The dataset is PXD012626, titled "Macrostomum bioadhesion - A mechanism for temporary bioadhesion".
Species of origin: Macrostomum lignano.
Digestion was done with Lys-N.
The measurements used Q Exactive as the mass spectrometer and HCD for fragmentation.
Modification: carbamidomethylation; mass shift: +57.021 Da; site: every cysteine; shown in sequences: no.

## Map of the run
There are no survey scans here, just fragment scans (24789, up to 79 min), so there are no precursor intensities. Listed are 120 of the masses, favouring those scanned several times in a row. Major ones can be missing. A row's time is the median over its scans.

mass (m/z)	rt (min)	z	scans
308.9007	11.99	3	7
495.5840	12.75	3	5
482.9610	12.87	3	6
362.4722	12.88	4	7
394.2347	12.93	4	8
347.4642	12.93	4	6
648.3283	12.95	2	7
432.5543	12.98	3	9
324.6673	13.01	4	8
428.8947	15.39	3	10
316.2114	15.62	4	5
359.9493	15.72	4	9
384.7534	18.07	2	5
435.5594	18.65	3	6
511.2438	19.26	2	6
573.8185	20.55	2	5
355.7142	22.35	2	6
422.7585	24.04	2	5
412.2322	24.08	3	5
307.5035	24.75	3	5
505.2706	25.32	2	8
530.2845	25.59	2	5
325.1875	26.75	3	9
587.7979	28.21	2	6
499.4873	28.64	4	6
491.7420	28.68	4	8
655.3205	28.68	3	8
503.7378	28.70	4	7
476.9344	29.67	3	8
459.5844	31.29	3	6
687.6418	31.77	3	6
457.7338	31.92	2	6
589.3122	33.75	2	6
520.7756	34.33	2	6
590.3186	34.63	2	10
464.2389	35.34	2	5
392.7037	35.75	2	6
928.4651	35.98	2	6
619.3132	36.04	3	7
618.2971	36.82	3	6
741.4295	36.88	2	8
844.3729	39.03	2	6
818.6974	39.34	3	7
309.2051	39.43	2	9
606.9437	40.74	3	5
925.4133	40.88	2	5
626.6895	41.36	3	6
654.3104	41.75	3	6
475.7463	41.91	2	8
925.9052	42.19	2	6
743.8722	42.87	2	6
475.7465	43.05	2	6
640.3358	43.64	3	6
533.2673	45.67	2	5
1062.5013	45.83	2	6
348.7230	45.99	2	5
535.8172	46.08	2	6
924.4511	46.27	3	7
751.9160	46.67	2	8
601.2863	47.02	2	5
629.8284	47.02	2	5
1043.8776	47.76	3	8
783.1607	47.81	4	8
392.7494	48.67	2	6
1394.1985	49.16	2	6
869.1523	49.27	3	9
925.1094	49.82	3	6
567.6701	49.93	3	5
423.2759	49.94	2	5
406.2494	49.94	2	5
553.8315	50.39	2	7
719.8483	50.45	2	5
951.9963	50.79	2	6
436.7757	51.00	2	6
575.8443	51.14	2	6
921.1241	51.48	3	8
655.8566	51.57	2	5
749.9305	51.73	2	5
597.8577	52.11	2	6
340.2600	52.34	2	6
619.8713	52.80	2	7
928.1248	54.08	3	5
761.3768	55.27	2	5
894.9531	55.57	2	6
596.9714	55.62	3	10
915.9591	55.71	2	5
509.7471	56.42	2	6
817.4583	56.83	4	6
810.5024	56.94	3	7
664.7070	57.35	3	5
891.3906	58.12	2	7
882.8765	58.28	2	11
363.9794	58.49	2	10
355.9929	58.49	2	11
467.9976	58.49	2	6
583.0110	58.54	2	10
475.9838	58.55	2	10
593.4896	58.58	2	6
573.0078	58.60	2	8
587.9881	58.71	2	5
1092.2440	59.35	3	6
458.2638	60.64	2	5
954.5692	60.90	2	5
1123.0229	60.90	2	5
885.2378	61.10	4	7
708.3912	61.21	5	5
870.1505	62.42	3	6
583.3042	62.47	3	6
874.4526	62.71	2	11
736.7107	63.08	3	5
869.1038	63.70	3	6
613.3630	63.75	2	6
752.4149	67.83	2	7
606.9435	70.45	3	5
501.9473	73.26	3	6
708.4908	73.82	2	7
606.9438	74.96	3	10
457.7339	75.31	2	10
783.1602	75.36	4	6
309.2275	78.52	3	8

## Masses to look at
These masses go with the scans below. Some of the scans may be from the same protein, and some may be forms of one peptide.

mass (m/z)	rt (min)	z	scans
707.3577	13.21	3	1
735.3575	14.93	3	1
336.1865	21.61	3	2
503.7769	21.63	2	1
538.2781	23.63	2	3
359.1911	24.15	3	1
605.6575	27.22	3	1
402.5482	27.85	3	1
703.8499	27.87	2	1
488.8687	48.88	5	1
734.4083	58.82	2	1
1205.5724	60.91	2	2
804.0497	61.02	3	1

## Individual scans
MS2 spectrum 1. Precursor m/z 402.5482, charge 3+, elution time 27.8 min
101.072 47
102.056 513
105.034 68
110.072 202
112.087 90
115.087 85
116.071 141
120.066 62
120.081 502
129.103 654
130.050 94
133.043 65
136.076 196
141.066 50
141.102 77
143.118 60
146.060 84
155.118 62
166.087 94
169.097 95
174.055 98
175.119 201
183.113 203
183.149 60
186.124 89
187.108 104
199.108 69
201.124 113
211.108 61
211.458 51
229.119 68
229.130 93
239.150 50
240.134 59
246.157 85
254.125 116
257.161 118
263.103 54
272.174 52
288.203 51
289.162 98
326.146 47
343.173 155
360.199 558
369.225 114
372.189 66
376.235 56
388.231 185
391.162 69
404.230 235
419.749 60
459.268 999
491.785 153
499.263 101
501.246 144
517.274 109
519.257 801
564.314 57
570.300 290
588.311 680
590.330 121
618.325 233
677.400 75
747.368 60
Leading candidate: KGAFDVEVNRA
Probability: 99%
Could also be: -
From: Uncharacterized protein (BOX15_Mlig021811g1, A0A267E271)
What each peak is: y2 at 246.16 | y3 at 360.20 | y4 at 459.27 | y5 at 588.31 | b2 at 186.12 | b3 at 257.16 | b4 at 404.23 | b5 at 519.26 | b6 at 618.33 | b7 at 747.37 | y2-NH3 at 229.13 | y3-NH3 at 343.17 | y5-H2O at 570.30 | b2-NH3 at 169.10 | b3-H2O at 239.15 | b3-NH3 at 240.13 | b5-H2O at 501.25 | a4 at 376.24 | a6 at 590.33 | internal VE-CO at 201.12 | internal VE-H2O at 211.11 | internal VE at 229.12 | internal FD at 263.10 | internal GAFD at 391.16 | internal EVNR at 499.26 | Imm-E at 102.06 | Imm-R-NH3 at 112.09 | Imm-F at 120.08

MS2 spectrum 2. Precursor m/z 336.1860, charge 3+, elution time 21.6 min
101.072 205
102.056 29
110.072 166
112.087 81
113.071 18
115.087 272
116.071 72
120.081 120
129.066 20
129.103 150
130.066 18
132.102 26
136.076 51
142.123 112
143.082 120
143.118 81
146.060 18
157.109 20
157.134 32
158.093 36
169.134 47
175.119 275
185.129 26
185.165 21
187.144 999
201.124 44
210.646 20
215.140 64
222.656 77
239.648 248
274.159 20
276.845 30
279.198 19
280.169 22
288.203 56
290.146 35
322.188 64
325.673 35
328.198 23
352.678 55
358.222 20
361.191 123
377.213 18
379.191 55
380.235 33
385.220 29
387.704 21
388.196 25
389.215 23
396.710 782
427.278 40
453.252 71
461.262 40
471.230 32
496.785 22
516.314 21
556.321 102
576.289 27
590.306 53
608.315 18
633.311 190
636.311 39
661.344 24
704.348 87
Leading candidate: TIAAGDRFR
Probability: 99%
Could also be: -
From: Uncharacterized protein (BOX15_Mlig021811g1, A0A267E271)
What each peak is: y1 at 175.12 | y2 at 322.19 | y3²⁺ at 239.65 | y5²⁺ at 325.67 | y6²⁺ at 361.19 | y7²⁺ at 396.71 | y8²⁺ at 453.25 | b2 at 215.14 | y1-H2O at 157.11 | y1-NH3 at 158.09 | y3-NH3 at 461.26 | y4-NH3 at 576.29 | y5-NH3 at 633.31 | y6-NH3 at 704.35 | y6-NH3²⁺ at 352.68 | y7-H2O²⁺ at 387.70 | y7-NH3²⁺ at 388.20 | a2 at 187.14 | internal AG-CO at 101.07 | internal AA-CO at 115.09 | internal AG at 129.07 | internal AA at 143.08 | internal IA-CO at 157.13 | internal IA at 185.13 | Imm-R-NH3 at 112.09 | Imm-F at 120.08

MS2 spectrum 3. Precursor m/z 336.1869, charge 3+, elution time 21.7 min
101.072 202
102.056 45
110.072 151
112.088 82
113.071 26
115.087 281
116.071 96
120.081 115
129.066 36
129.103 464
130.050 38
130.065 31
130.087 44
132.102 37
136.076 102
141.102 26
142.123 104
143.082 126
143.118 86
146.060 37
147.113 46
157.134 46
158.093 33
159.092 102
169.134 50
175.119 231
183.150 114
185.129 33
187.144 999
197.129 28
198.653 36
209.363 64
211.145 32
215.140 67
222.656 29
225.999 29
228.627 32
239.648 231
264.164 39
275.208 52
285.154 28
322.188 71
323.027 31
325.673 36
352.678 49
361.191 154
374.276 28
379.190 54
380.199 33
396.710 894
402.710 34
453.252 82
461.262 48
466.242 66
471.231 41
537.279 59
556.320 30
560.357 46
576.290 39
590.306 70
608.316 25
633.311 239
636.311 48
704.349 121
Same precursor as scan 2 and at about the same time. Recurring here: that scan's b2, y1, y2, y3²⁺, y5²⁺, y6²⁺, y7²⁺ and y8²⁺.
Leading candidate: TIAAGDRFR
Probability: 99%
Could also be: -
From: Uncharacterized protein (BOX15_Mlig021811g1, A0A267E271)
What each peak is: y1 at 175.12 | y2 at 322.19 | y3²⁺ at 239.65 | y5²⁺ at 325.67 | y6²⁺ at 361.19 | y7²⁺ at 396.71 | y8²⁺ at 453.25 | b2 at 215.14 | y1-NH3 at 158.09 | y3-NH3 at 461.26 | y4-NH3 at 576.29 | y5-NH3 at 633.31 | y6-NH3 at 704.35 | y6-NH3²⁺ at 352.68 | b2-H2O at 197.13 | a2 at 187.14 | internal AG-CO at 101.07 | internal AA-CO at 115.09 | internal AG at 129.07 | internal AA at 143.08 | internal IA-CO at 157.13 | internal IA at 185.13 | Imm-R-NH3 at 112.09 | Imm-F at 120.08

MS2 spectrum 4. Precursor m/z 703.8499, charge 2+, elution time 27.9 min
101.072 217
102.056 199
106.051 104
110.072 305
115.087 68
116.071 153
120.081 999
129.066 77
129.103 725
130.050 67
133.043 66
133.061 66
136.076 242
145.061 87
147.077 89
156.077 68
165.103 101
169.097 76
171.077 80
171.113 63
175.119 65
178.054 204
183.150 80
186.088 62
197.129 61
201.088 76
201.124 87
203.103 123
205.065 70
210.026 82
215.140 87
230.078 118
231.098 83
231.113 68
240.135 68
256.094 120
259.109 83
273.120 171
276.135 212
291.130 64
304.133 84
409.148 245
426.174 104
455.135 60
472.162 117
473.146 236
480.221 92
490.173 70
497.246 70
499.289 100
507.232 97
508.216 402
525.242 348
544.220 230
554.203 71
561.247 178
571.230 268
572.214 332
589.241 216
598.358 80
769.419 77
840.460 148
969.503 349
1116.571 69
Leading candidate: KAVAEVNGAEFQGS
Probability: 99%
Could also be: -
From: RRM domain-containing protein (BOX15_Mlig013926g3, A0A267FWW2)
What each peak is: y1 at 106.05 | y3 at 291.13 | b5 at 499.29 | b6 at 598.36 | b8 at 769.42 | b9 at 840.46 | b10 at 969.50 | b11 at 1116.57 | y2-H2O at 145.06 | y3-H2O at 273.12 | Imm-Q at 101.07 | Imm-E at 102.06 | Imm-F at 120.08

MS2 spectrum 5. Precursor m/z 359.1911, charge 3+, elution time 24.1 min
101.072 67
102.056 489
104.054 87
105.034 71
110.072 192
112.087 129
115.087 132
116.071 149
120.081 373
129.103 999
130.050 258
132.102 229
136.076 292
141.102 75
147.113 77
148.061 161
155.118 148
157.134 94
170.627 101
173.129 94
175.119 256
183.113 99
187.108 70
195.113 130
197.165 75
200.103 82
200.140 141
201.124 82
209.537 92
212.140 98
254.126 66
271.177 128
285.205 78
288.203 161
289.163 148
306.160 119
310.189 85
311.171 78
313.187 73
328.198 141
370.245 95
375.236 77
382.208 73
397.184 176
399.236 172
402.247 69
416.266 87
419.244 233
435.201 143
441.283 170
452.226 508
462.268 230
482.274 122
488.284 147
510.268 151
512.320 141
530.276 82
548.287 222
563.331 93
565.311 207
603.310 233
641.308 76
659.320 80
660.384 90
Leading candidate: KAQAEEMRL
Probability: 99%
Could also be: -
From: Uncharacterized protein (BOX15_Mlig021811g1, A0A267E271)
What each peak is: y1 at 132.10 | y2 at 288.20 | y3 at 419.24 | y4 at 548.29 | b2 at 200.14 | b3 at 328.20 | b4 at 399.24 | y2-NH3 at 271.18 | y4-H2O at 530.28 | y5-H2O at 659.32 | b2-NH3 at 183.11 | b3-H2O at 310.19 | b3-NH3 at 311.17 | b4-NH3 at 382.21 | b5-H2O at 510.27 | Imm-Q at 101.07 | Imm-E at 102.06 | Imm-M at 104.05 | Imm-R-NH3 at 112.09

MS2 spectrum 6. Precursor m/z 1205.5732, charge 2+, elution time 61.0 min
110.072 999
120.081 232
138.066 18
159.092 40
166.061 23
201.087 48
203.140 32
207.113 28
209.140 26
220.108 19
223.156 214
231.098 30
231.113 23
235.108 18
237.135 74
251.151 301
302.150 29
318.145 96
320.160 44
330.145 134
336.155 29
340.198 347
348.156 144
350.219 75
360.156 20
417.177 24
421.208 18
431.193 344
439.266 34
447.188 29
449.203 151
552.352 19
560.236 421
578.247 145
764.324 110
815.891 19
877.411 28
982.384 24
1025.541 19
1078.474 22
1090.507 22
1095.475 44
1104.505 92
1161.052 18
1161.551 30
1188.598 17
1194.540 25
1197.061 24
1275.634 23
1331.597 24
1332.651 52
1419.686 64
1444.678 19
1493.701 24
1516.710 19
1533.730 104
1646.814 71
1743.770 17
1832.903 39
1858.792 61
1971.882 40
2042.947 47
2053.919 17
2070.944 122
Leading candidate: [Acetyl]-ASFTEWLNSGSYSRDDLVHIA
Probability: 99%
Could also be: -
From: 14_3_3 domain-containing protein (A0A1I8HKB3)
What each peak is: y2 at 203.14 | y3 at 340.20 | y4 at 439.27 | y5 at 552.35 | y9 at 1025.54 | y10 at 1188.60 | y11 at 1275.63 | y12 at 1332.65 | y13 at 1419.69 | y14 at 1533.73 | y15 at 1646.81 | y16 at 1832.90 | b2 at 201.09 | b3 at 348.16 | b4 at 449.20 | b5 at 578.25 | b6 at 764.32 | b7 at 877.41 | b15 at 1743.77 | b16 at 1858.79 | b17 at 1971.88 | b18 at 2070.94 | b19²⁺ at 1104.51 | b20²⁺ at 1161.05 | y14-NH3 at 1516.71 | b3-H2O at 330.15 | b4-H2O at 431.19 | b5-H2O at 560.24 | b18-NH3 at 2053.92 | a3 at 320.16 | a4 at 421.21 | a18 at 2042.95 | prec-NH3²⁺ at 1197.06 | internal SF-CO at 207.11 | internal VH-CO at 209.14 | internal HI-CO at 223.16 | internal TE at 231.10 | internal SF at 235.11 | internal VH at 237.14 | internal HI at 251.15 | internal SFT-H2O at 318.15 | internal SFT at 336.16 | internal LVH at 350.22 | internal TEW at 417.18 | Imm-H at 110.07 | Imm-F at 120.08 | Imm-W at 159.09 | b20²⁺ iso1 at 1161.55

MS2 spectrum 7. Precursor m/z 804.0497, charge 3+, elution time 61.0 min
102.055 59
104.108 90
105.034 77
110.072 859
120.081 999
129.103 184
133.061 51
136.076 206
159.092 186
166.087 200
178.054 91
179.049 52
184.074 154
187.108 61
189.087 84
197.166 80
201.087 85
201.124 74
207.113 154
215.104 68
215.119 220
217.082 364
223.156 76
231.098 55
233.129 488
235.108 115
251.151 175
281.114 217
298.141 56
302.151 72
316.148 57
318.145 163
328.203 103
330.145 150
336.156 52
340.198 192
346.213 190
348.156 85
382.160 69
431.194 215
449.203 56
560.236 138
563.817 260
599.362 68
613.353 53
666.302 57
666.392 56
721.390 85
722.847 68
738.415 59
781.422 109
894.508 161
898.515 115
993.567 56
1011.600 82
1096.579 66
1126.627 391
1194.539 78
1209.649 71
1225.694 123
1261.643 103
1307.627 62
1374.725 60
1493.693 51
Same neutral mass as scan 6, in a different charge state and at about the same time. Shared peaks include that scan's b2, b3, b4 and y3.
Leading candidate: [Acetyl]-ASFTEWLNSGSYSRDDLVHIA
Probability: 60%
Could also be: something else (prob. 40%)
From: 14_3_3 domain-containing protein (A0A1I8HKB3), if the peptide is right
What each peak is: y3 at 340.20 | b2 at 201.09 | b3 at 348.16 | b4 at 449.20 | b3-H2O at 330.15 | b4-H2O at 431.19 | b5-H2O at 560.24 | internal SFT-H2O at 318.15 | internal SFT at 336.16 | Imm-E at 102.06 | Imm-H at 110.07 | Imm-F at 120.08 | Imm-Y at 136.08 | Imm-W at 159.09

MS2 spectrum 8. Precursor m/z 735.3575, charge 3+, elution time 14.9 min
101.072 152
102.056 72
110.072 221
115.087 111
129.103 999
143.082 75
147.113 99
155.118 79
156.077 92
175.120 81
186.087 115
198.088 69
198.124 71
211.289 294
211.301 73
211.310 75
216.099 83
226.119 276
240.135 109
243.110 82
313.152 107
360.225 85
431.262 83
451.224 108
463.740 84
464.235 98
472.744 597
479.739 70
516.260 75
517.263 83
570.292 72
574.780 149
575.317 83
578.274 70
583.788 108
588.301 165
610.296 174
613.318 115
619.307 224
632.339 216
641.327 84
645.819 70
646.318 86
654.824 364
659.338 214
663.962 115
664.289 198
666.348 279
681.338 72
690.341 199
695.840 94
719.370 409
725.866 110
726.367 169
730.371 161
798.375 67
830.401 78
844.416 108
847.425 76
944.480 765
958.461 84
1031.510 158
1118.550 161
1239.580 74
Leading candidate: KETSAAAANGGQSSPQSGGSANVK
Probability: 99%
Could also be: -
From: RRM domain-containing protein (BOX15_Mlig013926g3, A0A267FWW2)
What each peak is: y1 at 147.11 | y3 at 360.23 | y4 at 431.26 | y6 at 575.32 | y7 at 632.34 | y8 at 719.37 | y9 at 847.43 | y10 at 944.48 | y10²⁺ at 472.74 | y11 at 1031.51 | y11²⁺ at 516.26 | y12 at 1118.55 | b5 at 517.26 | b6 at 588.30 | b7 at 659.34 | b8 at 730.37 | b9 at 844.42 | b10²⁺ at 451.22 | b11 at 958.46 | b11²⁺ at 479.74 | y1-H2O at 129.10 | y9-NH3 at 830.40 | y10-H2O²⁺ at 463.74 | y10-NH3²⁺ at 464.24 | b2-H2O at 240.14 | b6-H2O at 570.29 | b7-H2O at 641.33 | b13-H2O²⁺ at 578.27 | internal AA-CO at 115.09 | internal AA at 143.08 | internal AN at 186.09 | internal QS-H2O at 198.09 | internal PQ-CO at 198.12 | internal QS at 216.10 | internal PQ at 226.12 | internal ANG at 243.11 | internal SPQ at 313.15 | Imm-Q at 101.07 | Imm-E at 102.06

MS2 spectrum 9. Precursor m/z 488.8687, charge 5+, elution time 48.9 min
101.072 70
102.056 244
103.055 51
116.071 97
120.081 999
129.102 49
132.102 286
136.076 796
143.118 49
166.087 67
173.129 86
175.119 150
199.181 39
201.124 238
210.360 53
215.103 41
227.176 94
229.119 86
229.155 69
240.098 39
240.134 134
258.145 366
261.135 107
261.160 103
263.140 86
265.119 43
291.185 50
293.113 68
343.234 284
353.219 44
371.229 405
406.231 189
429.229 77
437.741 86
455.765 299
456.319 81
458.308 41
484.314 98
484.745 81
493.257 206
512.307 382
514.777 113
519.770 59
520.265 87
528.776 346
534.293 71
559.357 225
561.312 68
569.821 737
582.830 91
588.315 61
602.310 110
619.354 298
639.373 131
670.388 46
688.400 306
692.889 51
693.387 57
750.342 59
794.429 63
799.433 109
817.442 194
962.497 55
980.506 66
Leading candidate: KTRENVEQAFVDLVTEIHRR
Probability: 99%
Could also be: -
From: small monomeric GTPase (BOX15_Mlig000760g7, A0A267DLS4)
What each peak is: y1 at 175.12 | y4²⁺ at 291.19 | y6²⁺ at 406.23 | y7²⁺ at 455.77 | y8²⁺ at 512.31 | y9²⁺ at 569.82 | y10²⁺ at 619.35 | y11²⁺ at 692.89 | b7²⁺ at 429.23 | b8²⁺ at 493.26 | b9²⁺ at 528.78 | b10²⁺ at 602.31 | y5-NH3 at 693.39 | y6-NH3 at 794.43 | y9-NH3²⁺ at 561.31 | b8-NH3²⁺ at 484.75 | b9-H2O²⁺ at 519.77 | b9-NH3²⁺ at 520.27 | internal VT-CO at 173.13 | internal VT at 201.12 | internal VD at 215.10 | internal VE at 229.12 | Imm-Q at 101.07 | Imm-E at 102.06 | Imm-F at 120.08

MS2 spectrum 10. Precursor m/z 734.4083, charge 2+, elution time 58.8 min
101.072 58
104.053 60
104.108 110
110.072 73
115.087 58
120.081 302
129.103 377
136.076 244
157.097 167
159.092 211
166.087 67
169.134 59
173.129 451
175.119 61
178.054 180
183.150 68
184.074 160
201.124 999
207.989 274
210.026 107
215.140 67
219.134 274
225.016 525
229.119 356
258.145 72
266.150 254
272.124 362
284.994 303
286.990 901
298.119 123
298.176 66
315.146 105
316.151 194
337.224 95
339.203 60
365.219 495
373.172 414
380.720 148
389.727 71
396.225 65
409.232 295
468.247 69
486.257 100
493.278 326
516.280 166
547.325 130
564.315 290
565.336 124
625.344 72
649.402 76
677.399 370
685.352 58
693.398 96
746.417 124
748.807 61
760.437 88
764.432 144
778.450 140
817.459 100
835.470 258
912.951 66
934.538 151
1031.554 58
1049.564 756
Leading candidate: SLPPAVQALTGVDLS
Probability: 90%
Could also be: -
From: Uncharacterized protein (BOX15_Mlig021811g1, A0A267E271)
What each peak is: y2 at 219.13 | b2 at 201.12 | b3 at 298.18 | b6 at 565.34 | b7 at 693.40 | b8 at 764.43 | y3-H2O at 316.15 | b6-H2O at 547.33 | b8-H2O at 746.42 | a2 at 173.13 | Imm-Q at 101.07

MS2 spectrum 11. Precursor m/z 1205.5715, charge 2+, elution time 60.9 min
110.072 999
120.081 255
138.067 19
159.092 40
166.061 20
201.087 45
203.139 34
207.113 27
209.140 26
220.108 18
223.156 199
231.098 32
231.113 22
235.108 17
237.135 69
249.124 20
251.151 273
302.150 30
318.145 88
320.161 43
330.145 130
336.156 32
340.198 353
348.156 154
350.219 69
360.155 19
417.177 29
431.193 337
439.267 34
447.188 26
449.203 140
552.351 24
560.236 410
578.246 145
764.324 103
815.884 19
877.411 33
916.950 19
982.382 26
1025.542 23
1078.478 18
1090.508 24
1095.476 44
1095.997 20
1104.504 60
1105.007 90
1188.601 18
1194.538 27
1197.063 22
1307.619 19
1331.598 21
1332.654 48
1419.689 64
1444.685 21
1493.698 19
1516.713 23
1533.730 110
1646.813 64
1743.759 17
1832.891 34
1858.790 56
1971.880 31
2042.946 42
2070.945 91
Same precursor as scan 6 and at about the same time. The peaks in common include scan 6's y5, y9, y10, y12, y13, y14, y15 and y16.
Leading candidate: [Acetyl]-ASFTEWLNSGSYSRDDLVHIA
Probability: 99%
Could also be: -
From: 14_3_3 domain-containing protein (A0A1I8HKB3)
What each peak is: y2 at 203.14 | y3 at 340.20 | y4 at 439.27 | y5 at 552.35 | y9 at 1025.54 | y10 at 1188.60 | y12 at 1332.65 | y13 at 1419.69 | y14 at 1533.73 | y15 at 1646.81 | y16 at 1832.89 | y16²⁺ at 916.95 | b2 at 201.09 | b3 at 348.16 | b4 at 449.20 | b5 at 578.25 | b6 at 764.32 | b7 at 877.41 | b9 at 1078.48 | b15 at 1743.76 | b16 at 1858.79 | b17 at 1971.88 | b18 at 2070.95 | b19²⁺ at 1104.50 | y14-NH3 at 1516.71 | b3-H2O at 330.15 | b4-H2O at 431.19 | b5-H2O at 560.24 | b19-NH3²⁺ at 1096.00 | a3 at 320.16 | a18 at 2042.95 | prec-NH3²⁺ at 1197.06 | internal SF-CO at 207.11 | internal VH-CO at 209.14 | internal HI-CO at 223.16 | internal TE at 231.10 | internal FT-H2O at 231.11 | internal SF at 235.11 | internal VH at 237.14 | internal FT at 249.12 | internal HI at 251.15 | internal SFT-H2O at 318.15 | internal SFT at 336.16 | internal LVH at 350.22 | internal TEW at 417.18 | Imm-H at 110.07 | Imm-F at 120.08 | Imm-W at 159.09 | b19²⁺ iso1 at 1105.01

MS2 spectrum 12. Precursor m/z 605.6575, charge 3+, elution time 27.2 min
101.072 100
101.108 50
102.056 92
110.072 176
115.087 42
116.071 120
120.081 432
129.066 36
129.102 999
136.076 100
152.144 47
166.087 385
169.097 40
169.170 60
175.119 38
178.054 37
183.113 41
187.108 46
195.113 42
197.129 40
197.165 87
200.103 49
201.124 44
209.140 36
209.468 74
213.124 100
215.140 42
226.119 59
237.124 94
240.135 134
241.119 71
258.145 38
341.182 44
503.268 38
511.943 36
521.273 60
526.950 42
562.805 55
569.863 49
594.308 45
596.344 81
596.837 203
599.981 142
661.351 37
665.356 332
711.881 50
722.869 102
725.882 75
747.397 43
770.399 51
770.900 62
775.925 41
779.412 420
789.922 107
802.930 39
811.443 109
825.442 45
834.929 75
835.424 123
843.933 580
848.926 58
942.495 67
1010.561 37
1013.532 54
Leading candidate: KELDANVRRPAEAQAF
Probability: 99%
Could also be: -
From: Uncharacterized protein (BOX15_Mlig021811g1, A0A267E271)
What each peak is: y1 at 166.09 | y2 at 237.12 | y12²⁺ at 665.36 | y13²⁺ at 722.87 | y14²⁺ at 779.41 | y15²⁺ at 843.93 | b2 at 258.15 | b7 at 770.40 | b14²⁺ at 789.92 | b15²⁺ at 825.44 | y14-NH3²⁺ at 770.90 | y15-H2O²⁺ at 834.93 | y15-NH3²⁺ at 835.42 | b2-H2O at 240.14 | b2-NH3 at 241.12 | a1 at 101.11 | prec-NH3³⁺ at 599.98 | internal PA at 169.10 | internal AQ at 200.10 | Imm-Q at 101.07 | Imm-E at 102.06 | Imm-F at 120.08

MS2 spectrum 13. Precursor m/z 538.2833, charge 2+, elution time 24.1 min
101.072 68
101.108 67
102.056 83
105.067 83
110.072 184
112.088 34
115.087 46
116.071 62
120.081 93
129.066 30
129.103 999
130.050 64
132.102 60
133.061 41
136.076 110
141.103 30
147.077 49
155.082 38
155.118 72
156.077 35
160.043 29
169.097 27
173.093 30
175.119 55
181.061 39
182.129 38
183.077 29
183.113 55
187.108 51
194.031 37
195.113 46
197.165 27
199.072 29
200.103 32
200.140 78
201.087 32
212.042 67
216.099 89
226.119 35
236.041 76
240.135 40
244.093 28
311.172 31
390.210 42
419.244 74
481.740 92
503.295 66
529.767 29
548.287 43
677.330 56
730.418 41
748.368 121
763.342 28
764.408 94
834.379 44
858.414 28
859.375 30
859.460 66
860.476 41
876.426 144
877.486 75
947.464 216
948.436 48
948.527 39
Same neutral mass as scan 5, at another charge and at about the same time. The peaks in common include that scan's b2, y1, y3 and y4.
Leading candidate: KAQAEEMRL
Probability: 99%
Could also be: -
From: Uncharacterized protein (BOX15_Mlig021811g1, A0A267E271)
What each peak is: y1 at 132.10 | y3 at 419.24 | y4 at 548.29 | y5 at 677.33 | y6 at 748.37 | y7 at 876.43 | y8 at 947.46 | b2 at 200.14 | y7-H2O at 858.41 | b2-H2O at 182.13 | b2-NH3 at 183.11 | b3-NH3 at 311.17 | a1 at 101.11 | prec-NH3²⁺ at 529.77 | Imm-Q at 101.07 | Imm-E at 102.06 | Imm-R-NH3 at 112.09

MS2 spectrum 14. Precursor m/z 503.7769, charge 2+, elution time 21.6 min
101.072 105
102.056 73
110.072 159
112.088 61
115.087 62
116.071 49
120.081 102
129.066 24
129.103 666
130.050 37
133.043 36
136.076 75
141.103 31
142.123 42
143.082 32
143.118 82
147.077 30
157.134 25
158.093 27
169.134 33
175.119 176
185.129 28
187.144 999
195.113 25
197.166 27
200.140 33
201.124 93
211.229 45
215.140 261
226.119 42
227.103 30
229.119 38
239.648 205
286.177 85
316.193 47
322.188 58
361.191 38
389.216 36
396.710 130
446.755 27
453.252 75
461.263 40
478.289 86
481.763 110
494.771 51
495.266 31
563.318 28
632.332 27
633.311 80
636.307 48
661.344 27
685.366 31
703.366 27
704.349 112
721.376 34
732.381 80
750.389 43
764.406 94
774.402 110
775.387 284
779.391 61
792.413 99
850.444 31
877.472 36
The same neutral mass as scan 3, at another charge and at about the same time. Shared peaks include scan 3's b2, y1, y2, y6²⁺, y7²⁺ and y8²⁺.
Leading candidate: TIAAGDRFR
Probability: 99%
Could also be: -
From: Uncharacterized protein (BOX15_Mlig021811g1, A0A267E271)
What each peak is: y1 at 175.12 | y2 at 322.19 | y3 at 478.29 | y6 at 721.38 | y6²⁺ at 361.19 | y7 at 792.41 | y7²⁺ at 396.71 | y8²⁺ at 453.25 | b2 at 215.14 | b3 at 286.18 | b7 at 685.37 | y1-NH3 at 158.09 | y3-NH3 at 461.26 | y5-H2O at 632.33 | y5-NH3 at 633.31 | y6-H2O at 703.37 | y6-NH3 at 704.35 | y7-H2O at 774.40 | y7-NH3 at 775.39 | a2 at 187.14 | prec-H2O²⁺ at 494.77 | prec-NH3²⁺ at 495.27 | internal AG-CO at 101.07 | internal AA-CO at 115.09 | internal AG at 129.07 | internal AA at 143.08 | internal IA-CO at 157.13 | internal IA at 185.13 | Imm-R-NH3 at 112.09 | Imm-F at 120.08

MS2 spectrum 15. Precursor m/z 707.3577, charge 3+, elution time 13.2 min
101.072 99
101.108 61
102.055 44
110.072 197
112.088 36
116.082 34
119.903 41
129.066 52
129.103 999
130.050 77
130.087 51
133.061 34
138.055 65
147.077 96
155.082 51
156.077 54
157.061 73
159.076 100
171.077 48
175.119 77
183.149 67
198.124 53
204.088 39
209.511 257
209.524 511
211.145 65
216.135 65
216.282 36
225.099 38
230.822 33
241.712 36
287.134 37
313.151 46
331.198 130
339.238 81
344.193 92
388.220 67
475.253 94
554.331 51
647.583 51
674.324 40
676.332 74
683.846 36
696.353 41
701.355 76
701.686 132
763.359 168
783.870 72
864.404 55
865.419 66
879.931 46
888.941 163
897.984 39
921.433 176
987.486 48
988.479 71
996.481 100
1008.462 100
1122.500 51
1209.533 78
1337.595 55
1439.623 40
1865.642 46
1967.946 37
Leading candidate: KSGAPIKTGASNSGTSSNSGPSK
Probability: 99%
Could also be: -
From: Protein kinase domain-containing protein (A0A1I8JAB5)
What each peak is: y3 at 331.20 | y4 at 388.22 | y5 at 475.25 | y7 at 676.33 | y8 at 763.36 | y9 at 864.40 | y10 at 921.43 | y11 at 1008.46 | y12 at 1122.50 | y13 at 1209.53 | y15 at 1337.60 | y17²⁺ at 783.87 | y19²⁺ at 888.94 | y22²⁺ at 996.48 | b2 at 216.14 | b4 at 344.19 | b6 at 554.33 | b22²⁺ at 987.49 | y1-H2O at 129.10 | y1-NH3 at 130.09 | y19-H2O²⁺ at 879.93 | b2-H2O at 198.12 | a1 at 101.11 | prec-H2O³⁺ at 701.36 | prec-NH3³⁺ at 701.69 | internal SGAP at 313.15 | internal PIK at 339.24

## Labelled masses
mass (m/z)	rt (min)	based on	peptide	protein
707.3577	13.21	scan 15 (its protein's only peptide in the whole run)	KSGAPIKTGASNSGTSSNSGPSK	Protein kinase domain-containing protein (A0A1I8JAB5) (rests on one peptide)
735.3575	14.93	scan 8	KETSAAAANGGQSSPQSGGSANVK	RRM domain-containing protein (A0A267FWW2)
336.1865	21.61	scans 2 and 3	TIAAGDRFR	Uncharacterized protein (A0A267E271)
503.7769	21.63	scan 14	TIAAGDRFR	Uncharacterized protein (A0A267E271)
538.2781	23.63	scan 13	KAQAEEMRL	Uncharacterized protein (A0A267E271)
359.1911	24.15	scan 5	KAQAEEMRL	Uncharacterized protein (A0A267E271)
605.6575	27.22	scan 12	KELDANVRRPAEAQAF	Uncharacterized protein (A0A267E271)
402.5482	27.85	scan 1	KGAFDVEVNRA	Uncharacterized protein (A0A267E271)
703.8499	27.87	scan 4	KAVAEVNGAEFQGS	RRM domain-containing protein (A0A267FWW2)
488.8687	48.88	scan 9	KTRENVEQAFVDLVTEIHRR	small monomeric GTPase (A0A267DLS4)
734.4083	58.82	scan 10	SLPPAVQALTGVDLS	Uncharacterized protein (A0A267E271)
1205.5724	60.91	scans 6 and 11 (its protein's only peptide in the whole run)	[Acetyl]-ASFTEWLNSGSYSRDDLVHIA	14_3_3 domain-containing protein (A0A1I8HKB3) (rests on one peptide)
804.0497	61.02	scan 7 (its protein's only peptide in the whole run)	[Acetyl]-ASFTEWLNSGSYSRDDLVHIA (uncertain)	14_3_3 domain-containing protein (A0A1I8HKB3), if the peptide is right (rests on one peptide)

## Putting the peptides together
- Scans 1, 2, 3, 5, 10, 12, 13 and 14: 5 peptides of Uncharacterized protein (BOX15_Mlig021811g1, A0A267E271). These scans cover residues 223-233, 280-295, 299-307, 335-343 and 399-413 of its 426 residues.
- Scans 4 and 8: 2 peptides of RRM domain-containing protein (BOX15_Mlig013926g3, A0A267FWW2). These scans cover residues 14-37 and 91-104 of its 365 residues.